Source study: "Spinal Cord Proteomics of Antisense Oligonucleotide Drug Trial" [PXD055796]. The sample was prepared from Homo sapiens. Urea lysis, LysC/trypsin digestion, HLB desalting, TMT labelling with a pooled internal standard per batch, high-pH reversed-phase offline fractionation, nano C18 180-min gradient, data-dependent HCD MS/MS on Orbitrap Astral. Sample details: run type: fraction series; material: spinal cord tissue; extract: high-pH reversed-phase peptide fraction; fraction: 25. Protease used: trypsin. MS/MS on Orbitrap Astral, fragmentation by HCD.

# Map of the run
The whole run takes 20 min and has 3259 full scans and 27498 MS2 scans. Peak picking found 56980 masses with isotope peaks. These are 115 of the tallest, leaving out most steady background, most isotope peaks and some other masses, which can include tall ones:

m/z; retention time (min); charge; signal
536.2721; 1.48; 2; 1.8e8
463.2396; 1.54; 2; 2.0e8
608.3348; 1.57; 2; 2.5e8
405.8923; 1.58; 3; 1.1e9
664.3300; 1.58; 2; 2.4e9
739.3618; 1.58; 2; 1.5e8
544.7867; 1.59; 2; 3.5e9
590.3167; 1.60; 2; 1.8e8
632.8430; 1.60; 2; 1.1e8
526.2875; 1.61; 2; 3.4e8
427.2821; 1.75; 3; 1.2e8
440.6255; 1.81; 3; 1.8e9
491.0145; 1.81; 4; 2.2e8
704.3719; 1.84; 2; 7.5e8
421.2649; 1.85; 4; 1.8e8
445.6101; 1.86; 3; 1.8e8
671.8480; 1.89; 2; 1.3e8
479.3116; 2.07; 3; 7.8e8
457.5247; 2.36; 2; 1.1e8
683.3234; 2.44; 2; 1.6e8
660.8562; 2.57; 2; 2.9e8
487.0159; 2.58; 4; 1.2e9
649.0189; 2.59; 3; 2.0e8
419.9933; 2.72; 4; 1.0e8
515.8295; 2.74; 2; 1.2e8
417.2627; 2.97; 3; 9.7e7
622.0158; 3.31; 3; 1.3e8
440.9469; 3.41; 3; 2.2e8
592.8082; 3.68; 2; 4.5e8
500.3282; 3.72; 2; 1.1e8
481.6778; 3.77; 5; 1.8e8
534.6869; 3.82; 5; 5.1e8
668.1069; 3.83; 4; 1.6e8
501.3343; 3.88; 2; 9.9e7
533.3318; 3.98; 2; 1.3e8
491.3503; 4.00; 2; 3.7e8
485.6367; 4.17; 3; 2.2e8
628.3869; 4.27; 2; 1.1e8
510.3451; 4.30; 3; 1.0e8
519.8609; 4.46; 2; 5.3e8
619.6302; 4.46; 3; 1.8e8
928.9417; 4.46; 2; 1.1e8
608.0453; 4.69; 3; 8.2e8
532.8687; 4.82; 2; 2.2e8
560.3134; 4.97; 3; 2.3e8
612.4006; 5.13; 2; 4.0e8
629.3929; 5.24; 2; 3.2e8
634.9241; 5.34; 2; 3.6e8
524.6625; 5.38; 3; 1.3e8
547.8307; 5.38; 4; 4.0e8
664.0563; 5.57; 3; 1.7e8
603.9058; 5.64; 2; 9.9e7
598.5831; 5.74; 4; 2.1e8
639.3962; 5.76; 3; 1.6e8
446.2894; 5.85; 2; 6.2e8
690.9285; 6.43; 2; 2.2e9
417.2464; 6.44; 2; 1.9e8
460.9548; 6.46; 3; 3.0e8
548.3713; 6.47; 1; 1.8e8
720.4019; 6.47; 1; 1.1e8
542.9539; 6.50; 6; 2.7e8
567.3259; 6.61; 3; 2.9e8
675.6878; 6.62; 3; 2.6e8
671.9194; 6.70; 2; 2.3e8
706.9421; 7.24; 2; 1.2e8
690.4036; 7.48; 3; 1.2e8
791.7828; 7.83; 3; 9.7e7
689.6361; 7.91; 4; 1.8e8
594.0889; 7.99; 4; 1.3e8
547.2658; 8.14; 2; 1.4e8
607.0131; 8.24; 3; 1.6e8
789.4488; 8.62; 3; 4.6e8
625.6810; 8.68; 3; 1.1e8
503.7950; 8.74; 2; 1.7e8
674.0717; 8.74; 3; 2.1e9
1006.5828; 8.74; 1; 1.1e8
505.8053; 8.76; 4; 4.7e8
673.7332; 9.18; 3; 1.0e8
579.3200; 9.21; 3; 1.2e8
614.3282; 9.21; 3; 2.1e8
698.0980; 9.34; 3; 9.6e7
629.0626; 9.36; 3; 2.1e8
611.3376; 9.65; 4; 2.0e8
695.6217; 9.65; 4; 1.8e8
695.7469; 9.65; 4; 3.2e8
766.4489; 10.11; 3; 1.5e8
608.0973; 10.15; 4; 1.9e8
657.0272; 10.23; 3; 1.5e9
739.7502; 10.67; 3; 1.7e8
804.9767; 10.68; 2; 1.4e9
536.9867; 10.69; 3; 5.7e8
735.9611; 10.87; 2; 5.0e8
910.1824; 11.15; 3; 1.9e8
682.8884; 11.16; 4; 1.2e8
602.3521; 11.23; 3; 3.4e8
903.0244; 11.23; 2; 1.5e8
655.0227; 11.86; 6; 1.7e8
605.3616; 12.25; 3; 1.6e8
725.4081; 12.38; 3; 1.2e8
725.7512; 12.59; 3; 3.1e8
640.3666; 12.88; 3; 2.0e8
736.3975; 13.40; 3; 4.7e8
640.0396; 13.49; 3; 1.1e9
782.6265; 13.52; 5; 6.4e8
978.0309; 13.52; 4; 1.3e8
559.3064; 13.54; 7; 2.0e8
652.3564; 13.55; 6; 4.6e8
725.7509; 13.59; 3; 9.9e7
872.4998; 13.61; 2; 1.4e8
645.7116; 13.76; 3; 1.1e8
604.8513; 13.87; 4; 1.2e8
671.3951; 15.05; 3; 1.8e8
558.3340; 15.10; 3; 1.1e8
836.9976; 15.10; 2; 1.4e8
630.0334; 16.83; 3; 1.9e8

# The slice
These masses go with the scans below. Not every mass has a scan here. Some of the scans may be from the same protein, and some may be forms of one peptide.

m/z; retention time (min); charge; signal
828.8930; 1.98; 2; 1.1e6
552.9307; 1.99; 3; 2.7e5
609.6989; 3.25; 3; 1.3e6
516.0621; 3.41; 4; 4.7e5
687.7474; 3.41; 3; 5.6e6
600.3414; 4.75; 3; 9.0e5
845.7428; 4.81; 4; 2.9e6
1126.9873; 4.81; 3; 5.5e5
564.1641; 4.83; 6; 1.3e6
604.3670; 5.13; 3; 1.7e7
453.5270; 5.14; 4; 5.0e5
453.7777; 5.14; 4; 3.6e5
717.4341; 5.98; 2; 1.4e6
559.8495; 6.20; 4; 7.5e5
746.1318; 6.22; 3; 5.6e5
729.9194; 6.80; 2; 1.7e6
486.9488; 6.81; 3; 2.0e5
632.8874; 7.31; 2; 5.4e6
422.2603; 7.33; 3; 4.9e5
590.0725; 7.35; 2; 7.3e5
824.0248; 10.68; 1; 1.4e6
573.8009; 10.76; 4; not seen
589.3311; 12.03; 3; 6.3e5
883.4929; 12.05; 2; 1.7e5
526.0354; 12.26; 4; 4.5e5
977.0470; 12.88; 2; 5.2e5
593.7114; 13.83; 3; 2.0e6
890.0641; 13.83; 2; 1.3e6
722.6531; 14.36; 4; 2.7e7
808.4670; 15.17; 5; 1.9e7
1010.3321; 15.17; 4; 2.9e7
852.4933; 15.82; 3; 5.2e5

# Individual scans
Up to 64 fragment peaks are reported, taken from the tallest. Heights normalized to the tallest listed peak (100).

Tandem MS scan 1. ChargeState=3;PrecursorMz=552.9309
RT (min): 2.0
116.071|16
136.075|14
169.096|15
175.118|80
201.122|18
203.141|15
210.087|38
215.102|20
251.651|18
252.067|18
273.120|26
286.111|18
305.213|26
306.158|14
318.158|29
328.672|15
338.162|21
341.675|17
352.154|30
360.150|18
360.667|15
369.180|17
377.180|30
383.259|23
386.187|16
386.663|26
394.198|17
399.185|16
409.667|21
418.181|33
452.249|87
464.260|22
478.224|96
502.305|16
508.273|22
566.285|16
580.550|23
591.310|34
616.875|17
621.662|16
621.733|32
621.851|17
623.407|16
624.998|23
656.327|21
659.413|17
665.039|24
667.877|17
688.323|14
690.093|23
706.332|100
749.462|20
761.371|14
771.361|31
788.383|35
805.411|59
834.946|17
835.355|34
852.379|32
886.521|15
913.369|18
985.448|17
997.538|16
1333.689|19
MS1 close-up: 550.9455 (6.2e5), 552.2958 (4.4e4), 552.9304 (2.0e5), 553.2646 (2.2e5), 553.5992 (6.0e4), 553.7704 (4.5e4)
Annotated peaks:
ion	m/z
y1 +R	175.12
y3 +SD	377.18
y4 +T	478.22
y5 +L	591.31
y6 +D	706.33
y7 +V	805.41
b1 +(+304.21)-M(+15.99)	452.25
b2 +N	566.29
b5 +NGD	852.38
y2-NH3	273.12
y3-NH3	360.15
y6-H2O	688.32
y7-NH3	788.38
y7-H2O^2	394.20
b5-NH3	835.36
int(DV)	215.10
tag ion	305.21
Matches: {"(+304.21)-M(+15.99)NNGDVDLTSDR": "99%"}

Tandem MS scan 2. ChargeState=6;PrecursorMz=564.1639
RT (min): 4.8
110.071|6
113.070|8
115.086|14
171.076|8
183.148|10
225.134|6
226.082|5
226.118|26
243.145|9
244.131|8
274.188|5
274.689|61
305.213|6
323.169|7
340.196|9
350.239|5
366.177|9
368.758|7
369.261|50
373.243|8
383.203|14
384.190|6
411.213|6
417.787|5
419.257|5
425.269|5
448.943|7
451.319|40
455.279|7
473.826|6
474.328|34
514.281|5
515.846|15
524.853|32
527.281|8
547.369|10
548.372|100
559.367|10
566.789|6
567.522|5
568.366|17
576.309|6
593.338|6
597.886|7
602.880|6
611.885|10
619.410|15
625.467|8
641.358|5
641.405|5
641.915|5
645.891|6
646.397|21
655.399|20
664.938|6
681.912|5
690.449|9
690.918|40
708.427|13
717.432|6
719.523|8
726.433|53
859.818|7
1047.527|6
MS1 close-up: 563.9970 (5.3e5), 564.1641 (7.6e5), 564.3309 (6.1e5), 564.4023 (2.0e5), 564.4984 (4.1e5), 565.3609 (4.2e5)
Annotated peaks:
ion	m/z
y1 +K(+304.21)	451.32
y2 +P	548.37
y2^2	274.69
y3 +A	619.41
y4 +A	690.45
b1^2 +(+304.21)-K(+304.21)	369.26
b2^2 +P	417.79
b3^2 +L	474.33
b4^2 +T	524.85
b5^2 +S	568.37
b6^2 +S	611.89
b7^2 +S	655.40
b8^2 +A	690.92
b9^2 +A	726.43
b4-H2O^2	515.85
b5-H2O^2	559.37
b6-H2O^2	602.88
b7-H2O^2	646.40
b8-H2O^2	681.91
b9-H2O^2	717.43
int(TAA-H2O)	226.12
int(TAA)	244.13
int(PQ(+0.98)R)	383.20
int(PISTQ)	527.28
int(PQ(+0.98)RPI)	593.34
tag ion	305.21
Matches: {"(+304.21)-K(+304.21)PLTSSSAAPQ(+0.98)RPISTQRTAAAPK(+304.21) picked at isotope +2": "35%", "(+304.21)-K(+304.21)PLTSSSAAPQRPISTQ(+0.98)RTAAAPK(+304.21) picked at isotope +2": "30%", "(+304.21)-K(+304.21)PLTSSSAAPQRPISTQRTAAAPK(+304.21) picked at isotope +3": "25%"}
The extra dalton could be deamidation or an isotope peak.

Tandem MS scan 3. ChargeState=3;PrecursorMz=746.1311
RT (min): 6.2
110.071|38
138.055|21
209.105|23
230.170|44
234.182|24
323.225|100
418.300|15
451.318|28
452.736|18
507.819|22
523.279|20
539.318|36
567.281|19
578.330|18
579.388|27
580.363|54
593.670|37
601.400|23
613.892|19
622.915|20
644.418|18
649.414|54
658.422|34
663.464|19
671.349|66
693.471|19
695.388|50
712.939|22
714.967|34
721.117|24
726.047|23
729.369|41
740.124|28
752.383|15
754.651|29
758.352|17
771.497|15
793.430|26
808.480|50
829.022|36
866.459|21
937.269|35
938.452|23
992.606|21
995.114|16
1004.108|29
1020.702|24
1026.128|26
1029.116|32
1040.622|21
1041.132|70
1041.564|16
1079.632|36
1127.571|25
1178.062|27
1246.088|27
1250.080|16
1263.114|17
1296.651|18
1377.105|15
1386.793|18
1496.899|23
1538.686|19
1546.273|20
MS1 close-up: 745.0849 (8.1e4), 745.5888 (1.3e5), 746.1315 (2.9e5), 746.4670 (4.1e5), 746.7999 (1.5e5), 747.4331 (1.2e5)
Annotated peaks:
ion	m/z
y1 +K(+304.21)	451.32
y2 +E	580.36
y3 +D	695.39
y4 +L	808.48
y6 +AL	992.61
y7 +S	1079.63
y10 +GIH	1386.79
b4	1020.70
b5^2 +H	579.39
b7^2 +SA	658.42
b8^2 +L	714.97
b9^2 +L	771.50
b10^2 +D	829.02
b6-H2O^2	613.89
b7-H2O^2	649.41
prec-H2O^3	740.12
imm H	110.07
Matches: {"(+304.21)-K(+304.21)LGIHSALLDEK(+304.21)": "98%"}

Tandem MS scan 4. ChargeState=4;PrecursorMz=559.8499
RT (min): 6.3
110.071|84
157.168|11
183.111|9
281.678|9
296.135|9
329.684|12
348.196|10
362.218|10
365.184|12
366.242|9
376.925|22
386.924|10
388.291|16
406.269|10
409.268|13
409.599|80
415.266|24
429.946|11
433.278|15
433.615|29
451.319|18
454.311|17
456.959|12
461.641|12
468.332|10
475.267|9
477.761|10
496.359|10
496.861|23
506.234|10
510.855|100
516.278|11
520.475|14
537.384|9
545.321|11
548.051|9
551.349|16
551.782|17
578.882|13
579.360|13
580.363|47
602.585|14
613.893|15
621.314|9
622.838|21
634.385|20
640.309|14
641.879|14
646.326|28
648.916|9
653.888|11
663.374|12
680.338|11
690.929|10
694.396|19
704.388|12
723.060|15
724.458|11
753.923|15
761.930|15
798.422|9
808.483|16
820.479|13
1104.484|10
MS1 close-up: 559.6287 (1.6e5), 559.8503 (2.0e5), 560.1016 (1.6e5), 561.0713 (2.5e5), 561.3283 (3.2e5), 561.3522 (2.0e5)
The same neutral mass as scan 3, at another charge and at about the same time. The peaks in common include scan 3's y1, y2 and y4.
Annotated peaks:
ion	m/z
y1 +K(+304.21)	451.32
y2 +E	580.36
y3^2 +D	348.20
y4 +L	808.48
b3^2 +(+304.21)-K(+304.21)LG	454.31
b4^2 +I	510.86
y2-H2O^2	281.68
b6-H2O^2	613.89
int(HSA)	296.14
imm H	110.07
Matches: {"(+304.21)-K(+304.21)LGIHSALLDEK(+304.21)": "99%"}

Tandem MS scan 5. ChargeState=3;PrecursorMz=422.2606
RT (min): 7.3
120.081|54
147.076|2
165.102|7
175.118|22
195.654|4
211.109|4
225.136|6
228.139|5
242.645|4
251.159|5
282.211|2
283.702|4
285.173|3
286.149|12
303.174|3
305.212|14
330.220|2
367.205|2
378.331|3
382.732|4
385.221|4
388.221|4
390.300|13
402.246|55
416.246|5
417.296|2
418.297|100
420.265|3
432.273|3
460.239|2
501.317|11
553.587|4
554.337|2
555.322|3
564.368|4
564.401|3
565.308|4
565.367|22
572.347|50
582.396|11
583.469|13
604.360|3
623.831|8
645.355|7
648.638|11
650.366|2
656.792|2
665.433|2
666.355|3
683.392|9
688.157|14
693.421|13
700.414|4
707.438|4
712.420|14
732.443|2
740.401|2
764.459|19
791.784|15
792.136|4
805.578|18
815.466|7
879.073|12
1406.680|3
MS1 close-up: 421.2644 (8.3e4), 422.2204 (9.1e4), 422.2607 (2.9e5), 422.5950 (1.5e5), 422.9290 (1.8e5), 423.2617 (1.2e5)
Annotated peaks:
ion	m/z
y1 +R	175.12
y2 +Q	303.17
y3 +V	402.25
y4 +V	501.32
y4^2	251.16
y5 +A	572.35
y6 +Q	700.41
b1 +(+304.21)-I	418.30
b2 +F	565.37
b3 +Q	693.42
b4 +A	764.46
y2-NH3	286.15
y3-NH3	385.22
y4-NH3^2	242.65
y5-NH3	555.32
y6-NH3	683.39
a1	390.30
a3	665.43
imm F	120.08
tag ion	305.21
Matches: {"(+304.21)-IFQAVVQR": "99%"}

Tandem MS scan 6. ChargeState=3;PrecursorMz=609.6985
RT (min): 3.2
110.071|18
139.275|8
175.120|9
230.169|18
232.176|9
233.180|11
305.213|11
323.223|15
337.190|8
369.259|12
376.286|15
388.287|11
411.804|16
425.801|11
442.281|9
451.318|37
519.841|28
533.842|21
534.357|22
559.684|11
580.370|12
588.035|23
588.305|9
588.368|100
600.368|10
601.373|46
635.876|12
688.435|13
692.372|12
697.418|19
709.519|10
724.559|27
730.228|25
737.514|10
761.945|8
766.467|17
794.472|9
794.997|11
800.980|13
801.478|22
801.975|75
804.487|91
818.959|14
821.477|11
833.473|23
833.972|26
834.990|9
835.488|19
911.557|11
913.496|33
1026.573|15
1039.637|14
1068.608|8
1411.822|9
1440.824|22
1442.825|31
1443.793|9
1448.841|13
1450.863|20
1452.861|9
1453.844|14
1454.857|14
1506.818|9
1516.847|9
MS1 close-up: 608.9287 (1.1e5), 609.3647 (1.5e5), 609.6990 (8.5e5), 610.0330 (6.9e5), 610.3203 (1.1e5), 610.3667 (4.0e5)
Annotated peaks:
ion	m/z
y1 +K(+304.21)	451.32
b1 +(+304.21)-K(+304.21)	737.51
b1^2	369.26
b2^2 +L	425.80
b4^2 +SE	533.84
y2-CH4SO	534.36
y3-CH4SO	697.42
y5-CH4SO	913.50
y6-CH4SO	1026.57
a1	709.52
prec-CH4SO^3	588.37
tag ion	305.21
Matches: {"(+304.21)-K(+304.21)LSEYM(+15.99)K(+304.21)": "90%"}

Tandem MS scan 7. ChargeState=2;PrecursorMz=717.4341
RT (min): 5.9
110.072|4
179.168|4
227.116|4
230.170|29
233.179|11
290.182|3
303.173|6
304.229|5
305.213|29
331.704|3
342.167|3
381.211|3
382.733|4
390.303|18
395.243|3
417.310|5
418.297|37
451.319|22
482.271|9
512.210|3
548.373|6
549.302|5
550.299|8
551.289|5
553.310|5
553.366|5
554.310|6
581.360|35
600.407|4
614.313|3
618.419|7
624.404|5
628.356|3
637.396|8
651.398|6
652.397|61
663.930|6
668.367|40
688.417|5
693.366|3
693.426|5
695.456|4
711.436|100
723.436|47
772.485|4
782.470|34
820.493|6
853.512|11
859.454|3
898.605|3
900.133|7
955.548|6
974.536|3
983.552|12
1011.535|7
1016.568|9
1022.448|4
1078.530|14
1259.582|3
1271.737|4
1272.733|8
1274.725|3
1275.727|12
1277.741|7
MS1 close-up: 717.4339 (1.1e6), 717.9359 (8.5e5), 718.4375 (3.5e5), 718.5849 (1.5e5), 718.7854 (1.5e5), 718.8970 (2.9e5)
Annotated peaks:
ion	m/z
y1 +K(+304.21)	451.32
y3 +PY	711.44
y4 +A	782.47
y5 +A	853.51
y6 +Y	1016.57
b1 +(+304.21)-L	418.30
b2 +Y	581.36
b3 +A	652.40
b4 +A	723.44
b5 +P	820.49
b6 +Y	983.55
y3-H2O	693.43
a1	390.30
a2	553.37
a3	624.40
a6	955.55
tag ion	305.21
Matches: {"(+304.21)-LYAAPYK(+304.21)": "99%"}

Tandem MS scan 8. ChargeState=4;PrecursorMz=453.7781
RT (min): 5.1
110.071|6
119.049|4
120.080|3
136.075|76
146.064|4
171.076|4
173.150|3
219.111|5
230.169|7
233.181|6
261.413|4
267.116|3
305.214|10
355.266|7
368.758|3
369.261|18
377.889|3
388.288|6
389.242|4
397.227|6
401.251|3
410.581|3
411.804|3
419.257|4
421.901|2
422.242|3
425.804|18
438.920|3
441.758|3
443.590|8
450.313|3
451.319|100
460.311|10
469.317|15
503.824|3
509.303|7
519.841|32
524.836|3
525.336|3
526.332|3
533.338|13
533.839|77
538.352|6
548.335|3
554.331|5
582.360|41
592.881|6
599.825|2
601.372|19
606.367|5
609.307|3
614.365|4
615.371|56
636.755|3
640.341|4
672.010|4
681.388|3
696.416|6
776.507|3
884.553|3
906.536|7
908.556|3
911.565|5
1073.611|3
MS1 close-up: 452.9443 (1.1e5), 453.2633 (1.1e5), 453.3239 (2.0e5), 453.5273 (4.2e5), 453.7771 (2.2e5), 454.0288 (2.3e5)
Annotated peaks:
ion	m/z
y1 +K(+304.21)	451.32
y2 +M	582.36
b1^2 +(+304.21)-K(+304.21)	369.26
b2^2 +L	425.80
b3^2 +S	469.32
b4^2 +E	533.84
b5^2 +Y	615.37
b3-H2O^2	460.31
b4-H2O^2	524.84
b5-H2O^2	606.37
imm Y	136.08
tag ion	305.21
b4-H2O^2+i	525.34
Matches: {"(+304.21)-K(+304.21)LSEYMK(+304.21) picked at isotope +1": "99%"}

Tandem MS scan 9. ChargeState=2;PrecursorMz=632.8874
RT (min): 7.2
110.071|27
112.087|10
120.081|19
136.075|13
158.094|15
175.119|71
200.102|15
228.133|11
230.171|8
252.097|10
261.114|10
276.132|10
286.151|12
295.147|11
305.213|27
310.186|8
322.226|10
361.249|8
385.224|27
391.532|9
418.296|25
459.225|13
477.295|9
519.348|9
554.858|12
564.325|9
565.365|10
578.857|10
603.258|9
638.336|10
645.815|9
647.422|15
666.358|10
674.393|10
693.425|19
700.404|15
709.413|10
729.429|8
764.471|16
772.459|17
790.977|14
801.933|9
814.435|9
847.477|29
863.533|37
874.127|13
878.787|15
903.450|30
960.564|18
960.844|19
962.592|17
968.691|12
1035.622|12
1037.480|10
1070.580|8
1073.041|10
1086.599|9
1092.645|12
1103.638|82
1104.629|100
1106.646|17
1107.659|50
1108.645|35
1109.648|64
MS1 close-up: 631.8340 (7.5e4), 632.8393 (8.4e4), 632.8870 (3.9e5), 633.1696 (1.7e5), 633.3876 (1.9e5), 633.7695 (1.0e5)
The same neutral mass as scan 5, in a different charge state and at about the same time. The peaks in common include that scan's b1, b2, b3, b4, y1 and y6.
Annotated peaks:
ion	m/z
y1 +R	175.12
y6	700.40
y7 +F	847.48
b1 +(+304.21)-I	418.30
b2 +F	565.37
b3 +Q	693.43
b4 +A	764.47
b5 +V	863.53
b6 +V	962.59
y1-NH3	158.09
y2-NH3	286.15
y3-NH3	385.22
imm R-NH3	112.09
imm F	120.08
tag ion	305.21
Matches: {"(+304.21)-IFQAVVQR": "99%"}

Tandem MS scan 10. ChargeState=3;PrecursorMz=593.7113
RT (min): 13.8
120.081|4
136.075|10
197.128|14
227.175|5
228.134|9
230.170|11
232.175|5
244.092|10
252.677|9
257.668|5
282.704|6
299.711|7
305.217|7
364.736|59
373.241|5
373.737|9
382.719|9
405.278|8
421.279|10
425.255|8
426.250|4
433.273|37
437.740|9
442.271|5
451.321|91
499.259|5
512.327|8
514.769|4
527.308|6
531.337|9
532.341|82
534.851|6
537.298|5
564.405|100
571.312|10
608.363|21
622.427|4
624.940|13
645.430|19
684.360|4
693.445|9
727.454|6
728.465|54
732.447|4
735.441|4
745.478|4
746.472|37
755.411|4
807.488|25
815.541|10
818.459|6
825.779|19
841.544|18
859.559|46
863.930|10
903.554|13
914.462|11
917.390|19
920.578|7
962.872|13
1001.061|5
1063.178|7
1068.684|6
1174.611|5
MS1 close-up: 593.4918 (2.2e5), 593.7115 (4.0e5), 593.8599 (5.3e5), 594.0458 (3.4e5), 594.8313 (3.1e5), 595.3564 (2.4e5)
Annotated peaks:
ion	m/z
y1 +K(+304.21)	451.32
y2 +L	564.41
y2^2	282.70
y3 +E	693.45
y4 +N	807.49
y5 +L	920.58
b1 +(+304.21)-Q	433.27
b2 +V	532.34
b3 +I	645.43
b4 +T	746.47
b5 +L	859.56
y5-NH3	903.55
b4-H2O	728.47
b5-H2O	841.54
b7-H2O	1068.68
a1	405.28
int(LL)	227.18
int(LN)	228.13
int(NE)	244.09
Matches: {"(+304.21)-QVITLLNELK(+304.21)": "99%"}

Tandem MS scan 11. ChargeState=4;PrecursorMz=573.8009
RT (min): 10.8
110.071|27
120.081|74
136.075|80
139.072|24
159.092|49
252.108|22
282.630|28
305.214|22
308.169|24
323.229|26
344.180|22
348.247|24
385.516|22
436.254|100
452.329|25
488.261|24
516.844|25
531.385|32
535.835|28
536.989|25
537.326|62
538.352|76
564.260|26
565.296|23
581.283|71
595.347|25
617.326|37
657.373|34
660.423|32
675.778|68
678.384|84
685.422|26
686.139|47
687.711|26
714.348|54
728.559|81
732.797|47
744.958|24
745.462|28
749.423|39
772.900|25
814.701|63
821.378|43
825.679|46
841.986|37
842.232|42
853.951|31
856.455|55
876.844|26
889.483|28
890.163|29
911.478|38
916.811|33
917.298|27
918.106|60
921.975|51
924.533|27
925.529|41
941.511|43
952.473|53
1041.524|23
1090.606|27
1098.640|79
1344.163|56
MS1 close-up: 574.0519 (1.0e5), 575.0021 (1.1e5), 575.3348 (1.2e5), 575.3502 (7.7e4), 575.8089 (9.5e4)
Annotated peaks:
ion	m/z
y4	581.28
y8	952.47
b1 +(+304.21)-M	436.25
b3 +IE	678.38
b4 +A	749.42
b7 +VQN	1090.61
b13^2	856.46
y4-NH3	564.26
y4-NH3^2	282.63
y12-NH3^2	714.35
imm H	110.07
imm Y	136.08
imm W	159.09
tag ion	305.21
Matches: {"(+304.21)-MIEAVQNHIGSLNWGYR": "90%"}

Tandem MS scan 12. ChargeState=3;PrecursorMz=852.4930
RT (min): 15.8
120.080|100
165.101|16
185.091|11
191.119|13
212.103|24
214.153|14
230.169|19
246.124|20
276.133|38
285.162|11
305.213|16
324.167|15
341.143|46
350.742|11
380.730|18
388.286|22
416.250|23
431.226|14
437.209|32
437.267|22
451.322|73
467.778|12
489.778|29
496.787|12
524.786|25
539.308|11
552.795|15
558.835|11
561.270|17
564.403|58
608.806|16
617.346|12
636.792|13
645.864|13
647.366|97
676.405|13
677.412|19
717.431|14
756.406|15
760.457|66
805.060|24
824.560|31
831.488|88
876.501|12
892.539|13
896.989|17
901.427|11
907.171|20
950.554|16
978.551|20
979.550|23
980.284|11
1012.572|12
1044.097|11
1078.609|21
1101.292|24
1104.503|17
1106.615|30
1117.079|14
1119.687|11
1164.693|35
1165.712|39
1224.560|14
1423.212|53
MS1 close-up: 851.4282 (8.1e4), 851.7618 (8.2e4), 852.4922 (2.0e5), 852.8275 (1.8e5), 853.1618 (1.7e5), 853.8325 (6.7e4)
Annotated peaks:
ion	m/z
y1 +K(+304.21)	451.32
y2 +L	564.40
y4 +IF	824.56
y7 +PNE	1164.69
y15^2	1012.57
b4	647.37
b5 +L	760.46
b6 +A	831.49
b7 +F	978.55
b8 +Q	1106.62
int(PNE)	341.14
imm F	120.08
tag ion	305.21
b7+i	979.55
Matches: {"(+304.21)-GGLDLAFQLATPNEIFLK(+304.21)": "99%"}

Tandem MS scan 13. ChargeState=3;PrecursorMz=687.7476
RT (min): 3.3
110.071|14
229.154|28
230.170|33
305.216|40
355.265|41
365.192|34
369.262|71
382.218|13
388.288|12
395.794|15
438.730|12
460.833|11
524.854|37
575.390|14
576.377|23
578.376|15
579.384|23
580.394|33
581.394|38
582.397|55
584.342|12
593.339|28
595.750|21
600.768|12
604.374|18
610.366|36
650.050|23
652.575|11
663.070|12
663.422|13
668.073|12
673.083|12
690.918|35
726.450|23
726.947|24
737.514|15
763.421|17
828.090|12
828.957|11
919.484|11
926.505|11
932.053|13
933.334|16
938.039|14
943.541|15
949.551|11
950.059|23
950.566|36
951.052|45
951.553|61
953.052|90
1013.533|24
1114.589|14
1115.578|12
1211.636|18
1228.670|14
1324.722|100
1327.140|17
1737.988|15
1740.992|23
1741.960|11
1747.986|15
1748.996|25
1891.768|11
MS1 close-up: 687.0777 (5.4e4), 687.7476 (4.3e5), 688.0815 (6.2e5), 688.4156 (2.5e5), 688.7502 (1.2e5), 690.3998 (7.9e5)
Annotated peaks:
ion	m/z
y2 +PI	229.15
y5 +PQR	610.37
y9	926.51
y10 +S	1013.53
y11 +T	1114.59
y13 +PL	1324.72
b1 +(+304.21)-K(+304.21)	737.51
b1^2	369.26
b4^2 +PLT	524.85
b8^2	690.92
b9^2 +A	726.45
y5-NH3	593.34
int(PQR)	382.22
tag ion	305.22
b9^2+i	726.95
Matches: {"(+304.21)-K(+304.21)PLTSSSAAPQRPI": "99%"}

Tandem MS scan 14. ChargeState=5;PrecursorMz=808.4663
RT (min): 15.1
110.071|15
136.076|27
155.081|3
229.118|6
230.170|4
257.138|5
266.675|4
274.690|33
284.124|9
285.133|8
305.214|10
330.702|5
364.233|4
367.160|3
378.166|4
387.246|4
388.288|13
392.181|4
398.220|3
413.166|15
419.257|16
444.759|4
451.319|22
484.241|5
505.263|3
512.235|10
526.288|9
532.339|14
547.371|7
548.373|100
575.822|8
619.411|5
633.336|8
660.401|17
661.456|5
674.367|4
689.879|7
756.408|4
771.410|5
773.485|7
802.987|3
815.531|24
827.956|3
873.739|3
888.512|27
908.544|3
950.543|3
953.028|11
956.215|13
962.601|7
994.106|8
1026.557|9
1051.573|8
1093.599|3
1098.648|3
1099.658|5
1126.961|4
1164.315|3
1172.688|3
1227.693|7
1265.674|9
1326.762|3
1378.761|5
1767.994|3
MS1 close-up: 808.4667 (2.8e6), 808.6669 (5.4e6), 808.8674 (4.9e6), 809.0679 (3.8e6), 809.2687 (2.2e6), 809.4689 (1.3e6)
Annotated peaks:
ion	m/z
y1 +K(+304.21)	451.32
y2 +P	548.37
y2^2	274.69
y3 +I	661.46
y8	1172.69
y9^2 +K(+304.21)	802.99
y13^2	994.11
y24^3	1126.96
b1 +(+304.21)-N	419.26
b2 +L	532.34
b3 +Q	660.40
b4 +L	773.49
b5 +D	888.51
b6 +Y	1051.57
b8 +VD	1265.67
b9 +L	1378.76
b12 +YLI	1767.99
b13^2 +H	953.03
b14^2 +F	1026.56
b19^3	956.22
b23^3	1093.60
b25^3 +VI	1164.32
int(PG)	155.08
int(LD)	229.12
int(HF-CO)	257.14
int(PGE)	284.12
int(HF)	285.13
int(LIH)	364.23
int(DYV)	378.17
int(LDY)	392.18
int(IHF)	398.22
int(PGEE)	413.17
int(DLYL)	505.26
int(PGEEV)	512.24
int(SVK(+304.21))	619.41
int(PVSVK(+304.21))	815.53
imm H	110.07
imm Y	136.08
tag ion	305.21
Matches: {"(+304.21)-NLQLDYVDLYLIHFPVSVK(+304.21)PGEEVIPK(+304.21)": "99%"}

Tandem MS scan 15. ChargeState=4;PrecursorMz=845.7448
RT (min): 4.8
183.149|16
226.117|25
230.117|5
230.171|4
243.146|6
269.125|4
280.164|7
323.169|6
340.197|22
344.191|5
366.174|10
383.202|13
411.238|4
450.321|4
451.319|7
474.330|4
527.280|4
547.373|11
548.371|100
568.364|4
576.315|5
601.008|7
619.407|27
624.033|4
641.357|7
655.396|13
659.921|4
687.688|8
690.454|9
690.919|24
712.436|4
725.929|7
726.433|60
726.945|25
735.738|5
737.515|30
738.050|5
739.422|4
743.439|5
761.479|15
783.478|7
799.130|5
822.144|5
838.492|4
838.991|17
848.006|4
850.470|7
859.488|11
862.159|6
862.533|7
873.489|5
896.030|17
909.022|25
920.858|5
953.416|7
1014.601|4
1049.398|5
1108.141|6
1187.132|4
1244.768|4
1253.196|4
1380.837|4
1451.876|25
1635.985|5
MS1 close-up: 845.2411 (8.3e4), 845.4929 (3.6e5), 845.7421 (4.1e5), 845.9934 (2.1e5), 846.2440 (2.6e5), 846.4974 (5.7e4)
Annotated peaks:
ion	m/z
y1 +K(+304.21)	451.32
y2 +P	548.37
y3 +A	619.41
y4 +A	690.45
y5 +A	761.48
y6 +T	862.53
b1 +(+304.21)-K(+304.21)	737.52
b3^2 +PL	474.33
b5^2 +TS	568.36
b7^2 +SS	655.40
b8 +A	1380.84
b8^2	690.92
b9 +A	1451.88
b9^2	726.43
b11^2 +PQ	838.99
int(PQ)	226.12
Matches: {"(+304.21)-K(+304.21)PLTSSSAAPQRPISTQ(+0.98)RTAAAPK(+304.21) picked at isotope +2": "55%", "(+304.21)-K(+304.21)PLTSSSAAPQ(+0.98)RPISTQRTAAAPK(+304.21) picked at isotope +2": "20%", "(+304.21)-K(+304.21)PLTSSSAAPQRPISTQRTAAAPK(+304.21) picked at isotope +3": "15%"}
The extra dalton could be deamidation or an isotope peak.

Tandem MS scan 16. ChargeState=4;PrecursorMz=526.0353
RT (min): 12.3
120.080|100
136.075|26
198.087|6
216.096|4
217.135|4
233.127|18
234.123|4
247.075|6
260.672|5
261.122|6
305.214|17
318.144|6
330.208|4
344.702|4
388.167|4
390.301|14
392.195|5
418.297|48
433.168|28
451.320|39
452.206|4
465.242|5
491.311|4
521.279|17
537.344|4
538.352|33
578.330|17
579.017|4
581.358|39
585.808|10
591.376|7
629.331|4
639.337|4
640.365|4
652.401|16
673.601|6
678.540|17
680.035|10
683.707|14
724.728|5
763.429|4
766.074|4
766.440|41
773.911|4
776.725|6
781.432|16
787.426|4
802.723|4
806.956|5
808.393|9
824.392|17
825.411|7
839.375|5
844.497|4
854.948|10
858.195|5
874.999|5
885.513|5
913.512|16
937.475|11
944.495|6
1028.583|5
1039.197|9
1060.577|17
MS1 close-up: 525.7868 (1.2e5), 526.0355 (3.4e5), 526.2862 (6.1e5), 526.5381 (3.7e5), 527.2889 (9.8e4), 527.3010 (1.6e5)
Annotated peaks:
ion	m/z
y1 +K(+304.21)	451.32
y2 +S	538.35
y5 +GDA	781.43
y6 +Y	944.50
y7^2 +P	521.28
b1 +(+304.21)-I	418.30
b2 +Y	581.36
b3 +A	652.40
b4 +N	766.44
b5 +F	913.51
b6 +F	1060.58
y2-H2O^2	260.67
y3-H2O	591.38
y5-H2O	763.43
y8-H2O^2	585.81
a1	390.30
a5	885.51
int(PY-CO)	233.13
int(PY)	261.12
int(PYG)	318.14
int(FFP)	392.20
int(PYGD)	433.17
imm F	120.08
imm Y	136.08
tag ion	305.21
Matches: {"(+304.21)-IYANFFPYGDASK(+304.21)": "99%"}

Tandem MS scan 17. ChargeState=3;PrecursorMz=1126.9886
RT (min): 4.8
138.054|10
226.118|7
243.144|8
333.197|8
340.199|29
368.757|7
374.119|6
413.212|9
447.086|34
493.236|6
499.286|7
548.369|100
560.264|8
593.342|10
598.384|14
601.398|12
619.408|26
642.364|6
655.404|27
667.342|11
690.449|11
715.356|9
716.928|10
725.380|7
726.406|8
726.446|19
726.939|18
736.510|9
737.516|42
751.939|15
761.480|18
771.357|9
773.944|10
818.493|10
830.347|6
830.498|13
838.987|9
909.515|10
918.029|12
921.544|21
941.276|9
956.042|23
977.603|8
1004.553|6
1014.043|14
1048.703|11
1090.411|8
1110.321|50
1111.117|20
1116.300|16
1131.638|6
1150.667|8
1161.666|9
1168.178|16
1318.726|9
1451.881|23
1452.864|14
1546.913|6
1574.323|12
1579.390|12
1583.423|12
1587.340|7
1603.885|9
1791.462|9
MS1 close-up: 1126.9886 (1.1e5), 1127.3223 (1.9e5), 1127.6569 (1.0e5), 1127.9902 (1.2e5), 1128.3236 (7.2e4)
Annotated peaks:
ion	m/z
y2 +PK(+304.21)	548.37
y3 +A	619.41
y4 +A	690.45
y5 +A	761.48
b1 +(+304.21)-K(+304.21)	737.52
b4 +PLT	1048.70
b7^2 +SSS	655.40
b9 +AA	1451.88
b9^2	726.45
b11^2 +PQ	838.99
y3-H2O	601.40
y10-NH3	1318.73
b11-NH3^2	830.50
Matches: {"(+304.21)-K(+304.21)PLTSSSAAPQRPISTQ(+0.98)RTAAAPK(+304.21) picked at isotope +1": "65%", "(+304.21)-K(+304.21)PLTSSSAAPQ(+0.98)RPISTQRTAAAPK(+304.21) picked at isotope +1": "10%", "(+304.21)-K(+304.21)PLTSSSAAPQRPISTQRTAAAPK(+304.21) picked at isotope +2": "10%"}
The extra dalton could be deamidation or an isotope peak.

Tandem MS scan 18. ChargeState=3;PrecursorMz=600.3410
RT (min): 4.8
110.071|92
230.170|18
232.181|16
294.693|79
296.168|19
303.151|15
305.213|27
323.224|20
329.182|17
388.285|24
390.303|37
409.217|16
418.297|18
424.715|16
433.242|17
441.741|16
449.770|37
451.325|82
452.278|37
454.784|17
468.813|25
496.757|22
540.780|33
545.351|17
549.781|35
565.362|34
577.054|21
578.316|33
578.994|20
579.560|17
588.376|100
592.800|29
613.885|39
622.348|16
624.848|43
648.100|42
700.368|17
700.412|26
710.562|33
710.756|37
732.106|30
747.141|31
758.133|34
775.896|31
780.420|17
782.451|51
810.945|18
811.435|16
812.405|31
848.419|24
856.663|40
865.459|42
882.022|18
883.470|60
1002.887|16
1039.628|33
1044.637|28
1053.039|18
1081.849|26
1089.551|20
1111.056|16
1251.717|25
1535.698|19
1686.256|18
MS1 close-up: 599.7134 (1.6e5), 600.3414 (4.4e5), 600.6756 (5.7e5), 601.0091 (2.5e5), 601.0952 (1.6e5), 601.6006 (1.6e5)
Annotated peaks:
ion	m/z
y1 +K(+304.21)	451.33
y2 +H	588.38
y2^2	294.69
b1 +(+304.21)-F	452.28
b2 +I	565.36
b5 +C(+57.02)GT	883.47
y5-H2O^2	449.77
b5-H2O	865.46
int(QSI)	329.18
imm H	110.07
tag ion	305.21
Matches: {"(+304.21)-FIC(+57.02)GTQSIHK(+304.21)": "99%"}

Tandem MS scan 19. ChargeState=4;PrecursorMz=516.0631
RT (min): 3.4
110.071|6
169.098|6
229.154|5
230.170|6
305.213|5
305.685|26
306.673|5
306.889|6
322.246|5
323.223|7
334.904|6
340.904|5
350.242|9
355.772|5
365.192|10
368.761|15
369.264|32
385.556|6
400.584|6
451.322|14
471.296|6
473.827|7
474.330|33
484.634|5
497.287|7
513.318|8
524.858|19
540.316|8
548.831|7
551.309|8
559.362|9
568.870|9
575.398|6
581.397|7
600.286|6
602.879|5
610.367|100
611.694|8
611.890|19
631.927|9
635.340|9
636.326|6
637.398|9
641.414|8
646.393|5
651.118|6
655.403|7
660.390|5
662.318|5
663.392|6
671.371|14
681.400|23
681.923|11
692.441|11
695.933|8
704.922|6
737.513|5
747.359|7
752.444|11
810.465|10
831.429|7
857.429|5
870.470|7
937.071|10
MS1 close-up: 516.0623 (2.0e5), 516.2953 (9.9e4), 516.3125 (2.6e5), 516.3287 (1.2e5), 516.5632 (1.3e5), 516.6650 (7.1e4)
The same neutral mass as scan 13, in a different charge state and at about the same time. Recurring here: scan 13's b1, b1^2, b4^2, y2 and y5.
Annotated peaks:
ion	m/z
y2 +PI	229.15
y4 +QR	513.32
y5 +P	610.37
y5^2	305.69
y6 +A	681.40
y7 +A	752.44
b1 +(+304.21)-K(+304.21)	737.51
b1^2	369.26
b3^2 +PL	474.33
b4^2 +T	524.86
b6^2 +SS	611.89
b7^2 +S	655.40
b12^3	611.69
b5-H2O^2	559.36
b6-H2O^2	602.88
b7-H2O^2	646.39
b8-H2O^2	681.92
int(AP)	169.10
tag ion	305.21
Matches: {"(+304.21)-K(+304.21)PLTSSSAAPQRPI": "99%"}

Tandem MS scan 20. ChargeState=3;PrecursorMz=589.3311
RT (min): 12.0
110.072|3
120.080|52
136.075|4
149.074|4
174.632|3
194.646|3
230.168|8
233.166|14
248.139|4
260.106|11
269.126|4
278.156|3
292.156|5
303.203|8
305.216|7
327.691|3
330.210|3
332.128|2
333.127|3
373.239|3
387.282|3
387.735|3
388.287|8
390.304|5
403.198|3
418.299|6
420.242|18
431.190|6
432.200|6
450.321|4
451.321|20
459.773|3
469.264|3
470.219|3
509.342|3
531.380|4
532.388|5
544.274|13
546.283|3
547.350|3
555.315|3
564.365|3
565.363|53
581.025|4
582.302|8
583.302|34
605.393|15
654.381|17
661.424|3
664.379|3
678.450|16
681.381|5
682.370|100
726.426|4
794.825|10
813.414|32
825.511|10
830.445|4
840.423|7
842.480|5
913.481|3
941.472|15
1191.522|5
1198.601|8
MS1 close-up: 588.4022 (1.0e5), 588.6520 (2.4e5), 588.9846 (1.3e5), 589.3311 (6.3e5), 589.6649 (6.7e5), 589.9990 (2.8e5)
Annotated peaks:
ion	m/z
y1 +K(+304.21)	451.32
y2 +N	565.36
y3 +L	678.45
y4 +F	825.51
b1 +(+304.21)-D	420.24
b2 +Y	583.30
b3 +V	682.37
b4 +M	813.41
b5 +Q	941.47
y2-H2O	547.35
y3-NH3	661.42
a2	555.32
a3	654.38
a5	913.48
int(MQ)	260.11
imm F	120.08
imm Y	136.08
tag ion	305.22
Matches: {"(+304.21)-DYVMQFLNK(+304.21)": "99%"}

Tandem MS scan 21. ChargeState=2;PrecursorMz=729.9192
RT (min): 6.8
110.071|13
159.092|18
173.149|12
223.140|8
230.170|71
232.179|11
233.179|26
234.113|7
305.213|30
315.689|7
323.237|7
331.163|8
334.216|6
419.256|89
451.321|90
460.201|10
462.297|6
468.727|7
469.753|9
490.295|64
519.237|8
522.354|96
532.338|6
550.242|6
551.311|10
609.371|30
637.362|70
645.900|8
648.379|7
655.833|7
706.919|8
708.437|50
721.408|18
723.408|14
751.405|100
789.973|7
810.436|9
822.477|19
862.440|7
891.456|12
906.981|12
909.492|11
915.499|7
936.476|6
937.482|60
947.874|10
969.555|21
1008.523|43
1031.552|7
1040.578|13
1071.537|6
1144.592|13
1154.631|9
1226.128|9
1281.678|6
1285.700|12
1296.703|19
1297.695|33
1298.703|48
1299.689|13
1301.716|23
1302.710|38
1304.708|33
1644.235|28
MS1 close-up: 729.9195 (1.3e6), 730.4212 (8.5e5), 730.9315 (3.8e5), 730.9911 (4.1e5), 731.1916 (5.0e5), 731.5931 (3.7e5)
Annotated peaks:
ion	m/z
y1 +K(+304.21)	451.32
y2 +A	522.35
y3 +W	708.44
y4 +N	822.48
y5 +F	969.56
y6 +A	1040.58
b1 +(+304.21)-N	419.26
b2 +A	490.30
b3 +F	637.36
b4 +N	751.41
b5 +W	937.48
b6 +A	1008.52
a2	462.30
a3	609.37
a4	723.41
a5	909.49
prec-NH3^2	721.41
int(AFNW)	519.24
imm W	159.09
tag ion	305.21
Matches: {"(+304.21)-NAFNWAK(+304.21)": "99%"}

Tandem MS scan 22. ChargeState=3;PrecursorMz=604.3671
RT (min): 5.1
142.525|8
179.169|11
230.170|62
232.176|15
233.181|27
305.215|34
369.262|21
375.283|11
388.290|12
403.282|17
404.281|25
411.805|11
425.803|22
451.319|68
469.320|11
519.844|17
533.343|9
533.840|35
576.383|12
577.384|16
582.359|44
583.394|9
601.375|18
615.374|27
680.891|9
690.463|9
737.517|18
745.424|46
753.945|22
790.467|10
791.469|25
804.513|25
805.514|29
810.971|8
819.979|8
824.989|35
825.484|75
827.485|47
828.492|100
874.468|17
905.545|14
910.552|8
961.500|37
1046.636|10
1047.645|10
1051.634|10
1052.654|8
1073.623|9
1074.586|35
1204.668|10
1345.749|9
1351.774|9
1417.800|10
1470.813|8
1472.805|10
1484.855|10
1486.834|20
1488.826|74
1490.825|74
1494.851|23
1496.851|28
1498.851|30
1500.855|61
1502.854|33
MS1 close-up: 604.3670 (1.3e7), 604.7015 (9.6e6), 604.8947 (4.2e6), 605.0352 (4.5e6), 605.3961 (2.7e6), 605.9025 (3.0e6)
Against scan 6, this peptide measures about 15.99 Da lighter. The peaks in common include scan 6's b1, b1^2, b2^2, b4^2 and y1.
Annotated peaks:
ion	m/z
y1 +K(+304.21)	451.32
y2 +M	582.36
y3 +Y	745.42
y4 +E	874.47
y5 +S	961.50
y6 +L	1074.59
b1 +(+304.21)-K(+304.21)	737.52
b1^2	369.26
b2^2 +L	425.80
b3^2 +S	469.32
b4^2 +E	533.84
b5^2 +Y	615.37
b6^2 +M	680.89
tag ion	305.22
Matches: {"(+304.21)-K(+304.21)LSEYMK(+304.21)": "99%"}

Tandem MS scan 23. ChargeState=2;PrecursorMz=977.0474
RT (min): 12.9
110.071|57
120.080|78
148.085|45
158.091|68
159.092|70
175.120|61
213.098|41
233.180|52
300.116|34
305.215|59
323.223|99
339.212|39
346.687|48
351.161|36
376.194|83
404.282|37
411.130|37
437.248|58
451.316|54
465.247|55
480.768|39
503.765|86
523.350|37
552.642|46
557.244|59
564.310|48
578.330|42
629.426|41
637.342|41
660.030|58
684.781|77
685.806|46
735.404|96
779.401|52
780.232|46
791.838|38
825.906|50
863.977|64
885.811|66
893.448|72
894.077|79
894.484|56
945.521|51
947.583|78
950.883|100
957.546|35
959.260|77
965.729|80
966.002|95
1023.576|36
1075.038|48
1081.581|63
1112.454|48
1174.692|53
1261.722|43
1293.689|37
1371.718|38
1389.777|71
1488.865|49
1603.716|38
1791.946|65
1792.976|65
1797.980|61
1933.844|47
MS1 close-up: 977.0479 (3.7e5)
Annotated peaks:
ion	m/z
y1 +R	175.12
y6	735.40
y8 +VL	947.58
y10 +NI	1174.69
y11 +S	1261.72
y12 +Q	1389.78
y13 +V	1488.87
b1 +(+304.21)-C(+57.02)	465.25
b2 +V	564.31
b4 +QS	779.40
b5 +N	893.45
y1-NH3	158.09
y3-NH3	376.19
a1	437.25
imm F	120.08
tag ion	305.22
Matches: {"(+304.21)-C(+57.02)VQSNIVLLTQAFR": "99%"}

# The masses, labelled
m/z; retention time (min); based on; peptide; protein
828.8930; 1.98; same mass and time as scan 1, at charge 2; (+304.21)-M(+15.99)NNGDVDLTSDR; CNTN1
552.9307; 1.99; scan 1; (+304.21)-M(+15.99)NNGDVDLTSDR; CNTN1
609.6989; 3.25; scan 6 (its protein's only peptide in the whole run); (+304.21)-K(+304.21)LSEYM(+15.99)K(+304.21); RUFY3 (rests on one peptide)
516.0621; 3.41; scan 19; (+304.21)-K(+304.21)PLTSSSAAPQRPI; MAPRE1
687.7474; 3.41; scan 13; (+304.21)-K(+304.21)PLTSSSAAPQRPI; MAPRE1
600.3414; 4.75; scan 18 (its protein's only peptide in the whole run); (+304.21)-FIC(+57.02)GTQSIHK(+304.21); GCAT (rests on one peptide)
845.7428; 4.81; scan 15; (+304.21)-K(+304.21)PLTSSSAAPQRPISTQ(+0.98)RTAAAPK(+304.21) picked at isotope +2 (uncertain); MAPRE1
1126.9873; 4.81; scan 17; (+304.21)-K(+304.21)PLTSSSAAPQRPISTQ(+0.98)RTAAAPK(+304.21) picked at isotope +1 (uncertain); MAPRE1
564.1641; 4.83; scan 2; (+304.21)-K(+304.21)PLTSSSAAPQ(+0.98)RPISTQRTAAAPK(+304.21) picked at isotope +2 (uncertain); MAPRE1
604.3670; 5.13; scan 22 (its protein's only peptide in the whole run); (+304.21)-K(+304.21)LSEYMK(+304.21); RUFY3 (rests on one peptide)
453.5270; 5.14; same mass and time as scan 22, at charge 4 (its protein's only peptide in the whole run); (+304.21)-K(+304.21)LSEYMK(+304.21); RUFY3 (rests on one peptide)
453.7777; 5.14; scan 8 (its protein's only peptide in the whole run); (+304.21)-K(+304.21)LSEYMK(+304.21) picked at isotope +1; RUFY3 (rests on one peptide)
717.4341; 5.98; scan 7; (+304.21)-LYAAPYK(+304.21); GLTP
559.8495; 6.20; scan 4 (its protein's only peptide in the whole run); (+304.21)-K(+304.21)LGIHSALLDEK(+304.21); GLRX5 (rests on one peptide)
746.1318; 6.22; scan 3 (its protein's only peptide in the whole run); (+304.21)-K(+304.21)LGIHSALLDEK(+304.21); GLRX5 (rests on one peptide)
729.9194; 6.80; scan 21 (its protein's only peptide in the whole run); (+304.21)-NAFNWAK(+304.21); FARP1 (rests on one peptide)
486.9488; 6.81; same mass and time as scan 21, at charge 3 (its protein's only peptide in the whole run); (+304.21)-NAFNWAK(+304.21); FARP1 (rests on one peptide)
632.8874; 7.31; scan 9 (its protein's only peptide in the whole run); (+304.21)-IFQAVVQR; SLC27A1 (rests on one peptide)
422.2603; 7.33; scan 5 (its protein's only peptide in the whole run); (+304.21)-IFQAVVQR; SLC27A1 (rests on one peptide)
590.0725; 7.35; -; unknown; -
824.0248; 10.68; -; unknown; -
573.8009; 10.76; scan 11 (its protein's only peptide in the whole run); (+304.21)-MIEAVQNHIGSLNWGYR; TXNRD1 (rests on one peptide)
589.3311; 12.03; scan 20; (+304.21)-DYVMQFLNK(+304.21); GLS
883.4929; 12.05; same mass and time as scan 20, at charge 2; (+304.21)-DYVMQFLNK(+304.21); GLS
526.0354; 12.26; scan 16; (+304.21)-IYANFFPYGDASK(+304.21); HPCA (or a close relative)
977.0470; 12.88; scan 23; (+304.21)-C(+57.02)VQSNIVLLTQAFR; GLS
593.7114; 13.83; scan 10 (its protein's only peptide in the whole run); (+304.21)-QVITLLNELK(+304.21); ACAA1 (rests on one peptide)
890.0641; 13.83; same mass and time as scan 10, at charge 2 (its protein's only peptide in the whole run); (+304.21)-QVITLLNELK(+304.21); ACAA1 (rests on one peptide)
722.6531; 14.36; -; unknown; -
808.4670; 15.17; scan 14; (+304.21)-NLQLDYVDLYLIHFPVSVK(+304.21)PGEEVIPK(+304.21); AKR1C1 (or a close relative)
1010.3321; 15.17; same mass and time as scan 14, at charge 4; (+304.21)-NLQLDYVDLYLIHFPVSVK(+304.21)PGEEVIPK(+304.21); AKR1C1 (or a close relative)
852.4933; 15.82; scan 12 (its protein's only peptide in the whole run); (+304.21)-GGLDLAFQLATPNEIFLK(+304.21); UFSP2 (rests on one peptide)

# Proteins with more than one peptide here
- Scans 2, 13, 15, 17 and 19: 2 peptides of Microtubule-associated protein RP/EB family member 1 (MAPRE1, Q15691). These scans cover residues 151-174 of its 268 residues.
- Scans 20 and 23: 2 peptides of Glutaminase kidney isoform, mitochondrial (GLS, O94925). These scans cover residues 203-216 and 356-364 of its 669 residues.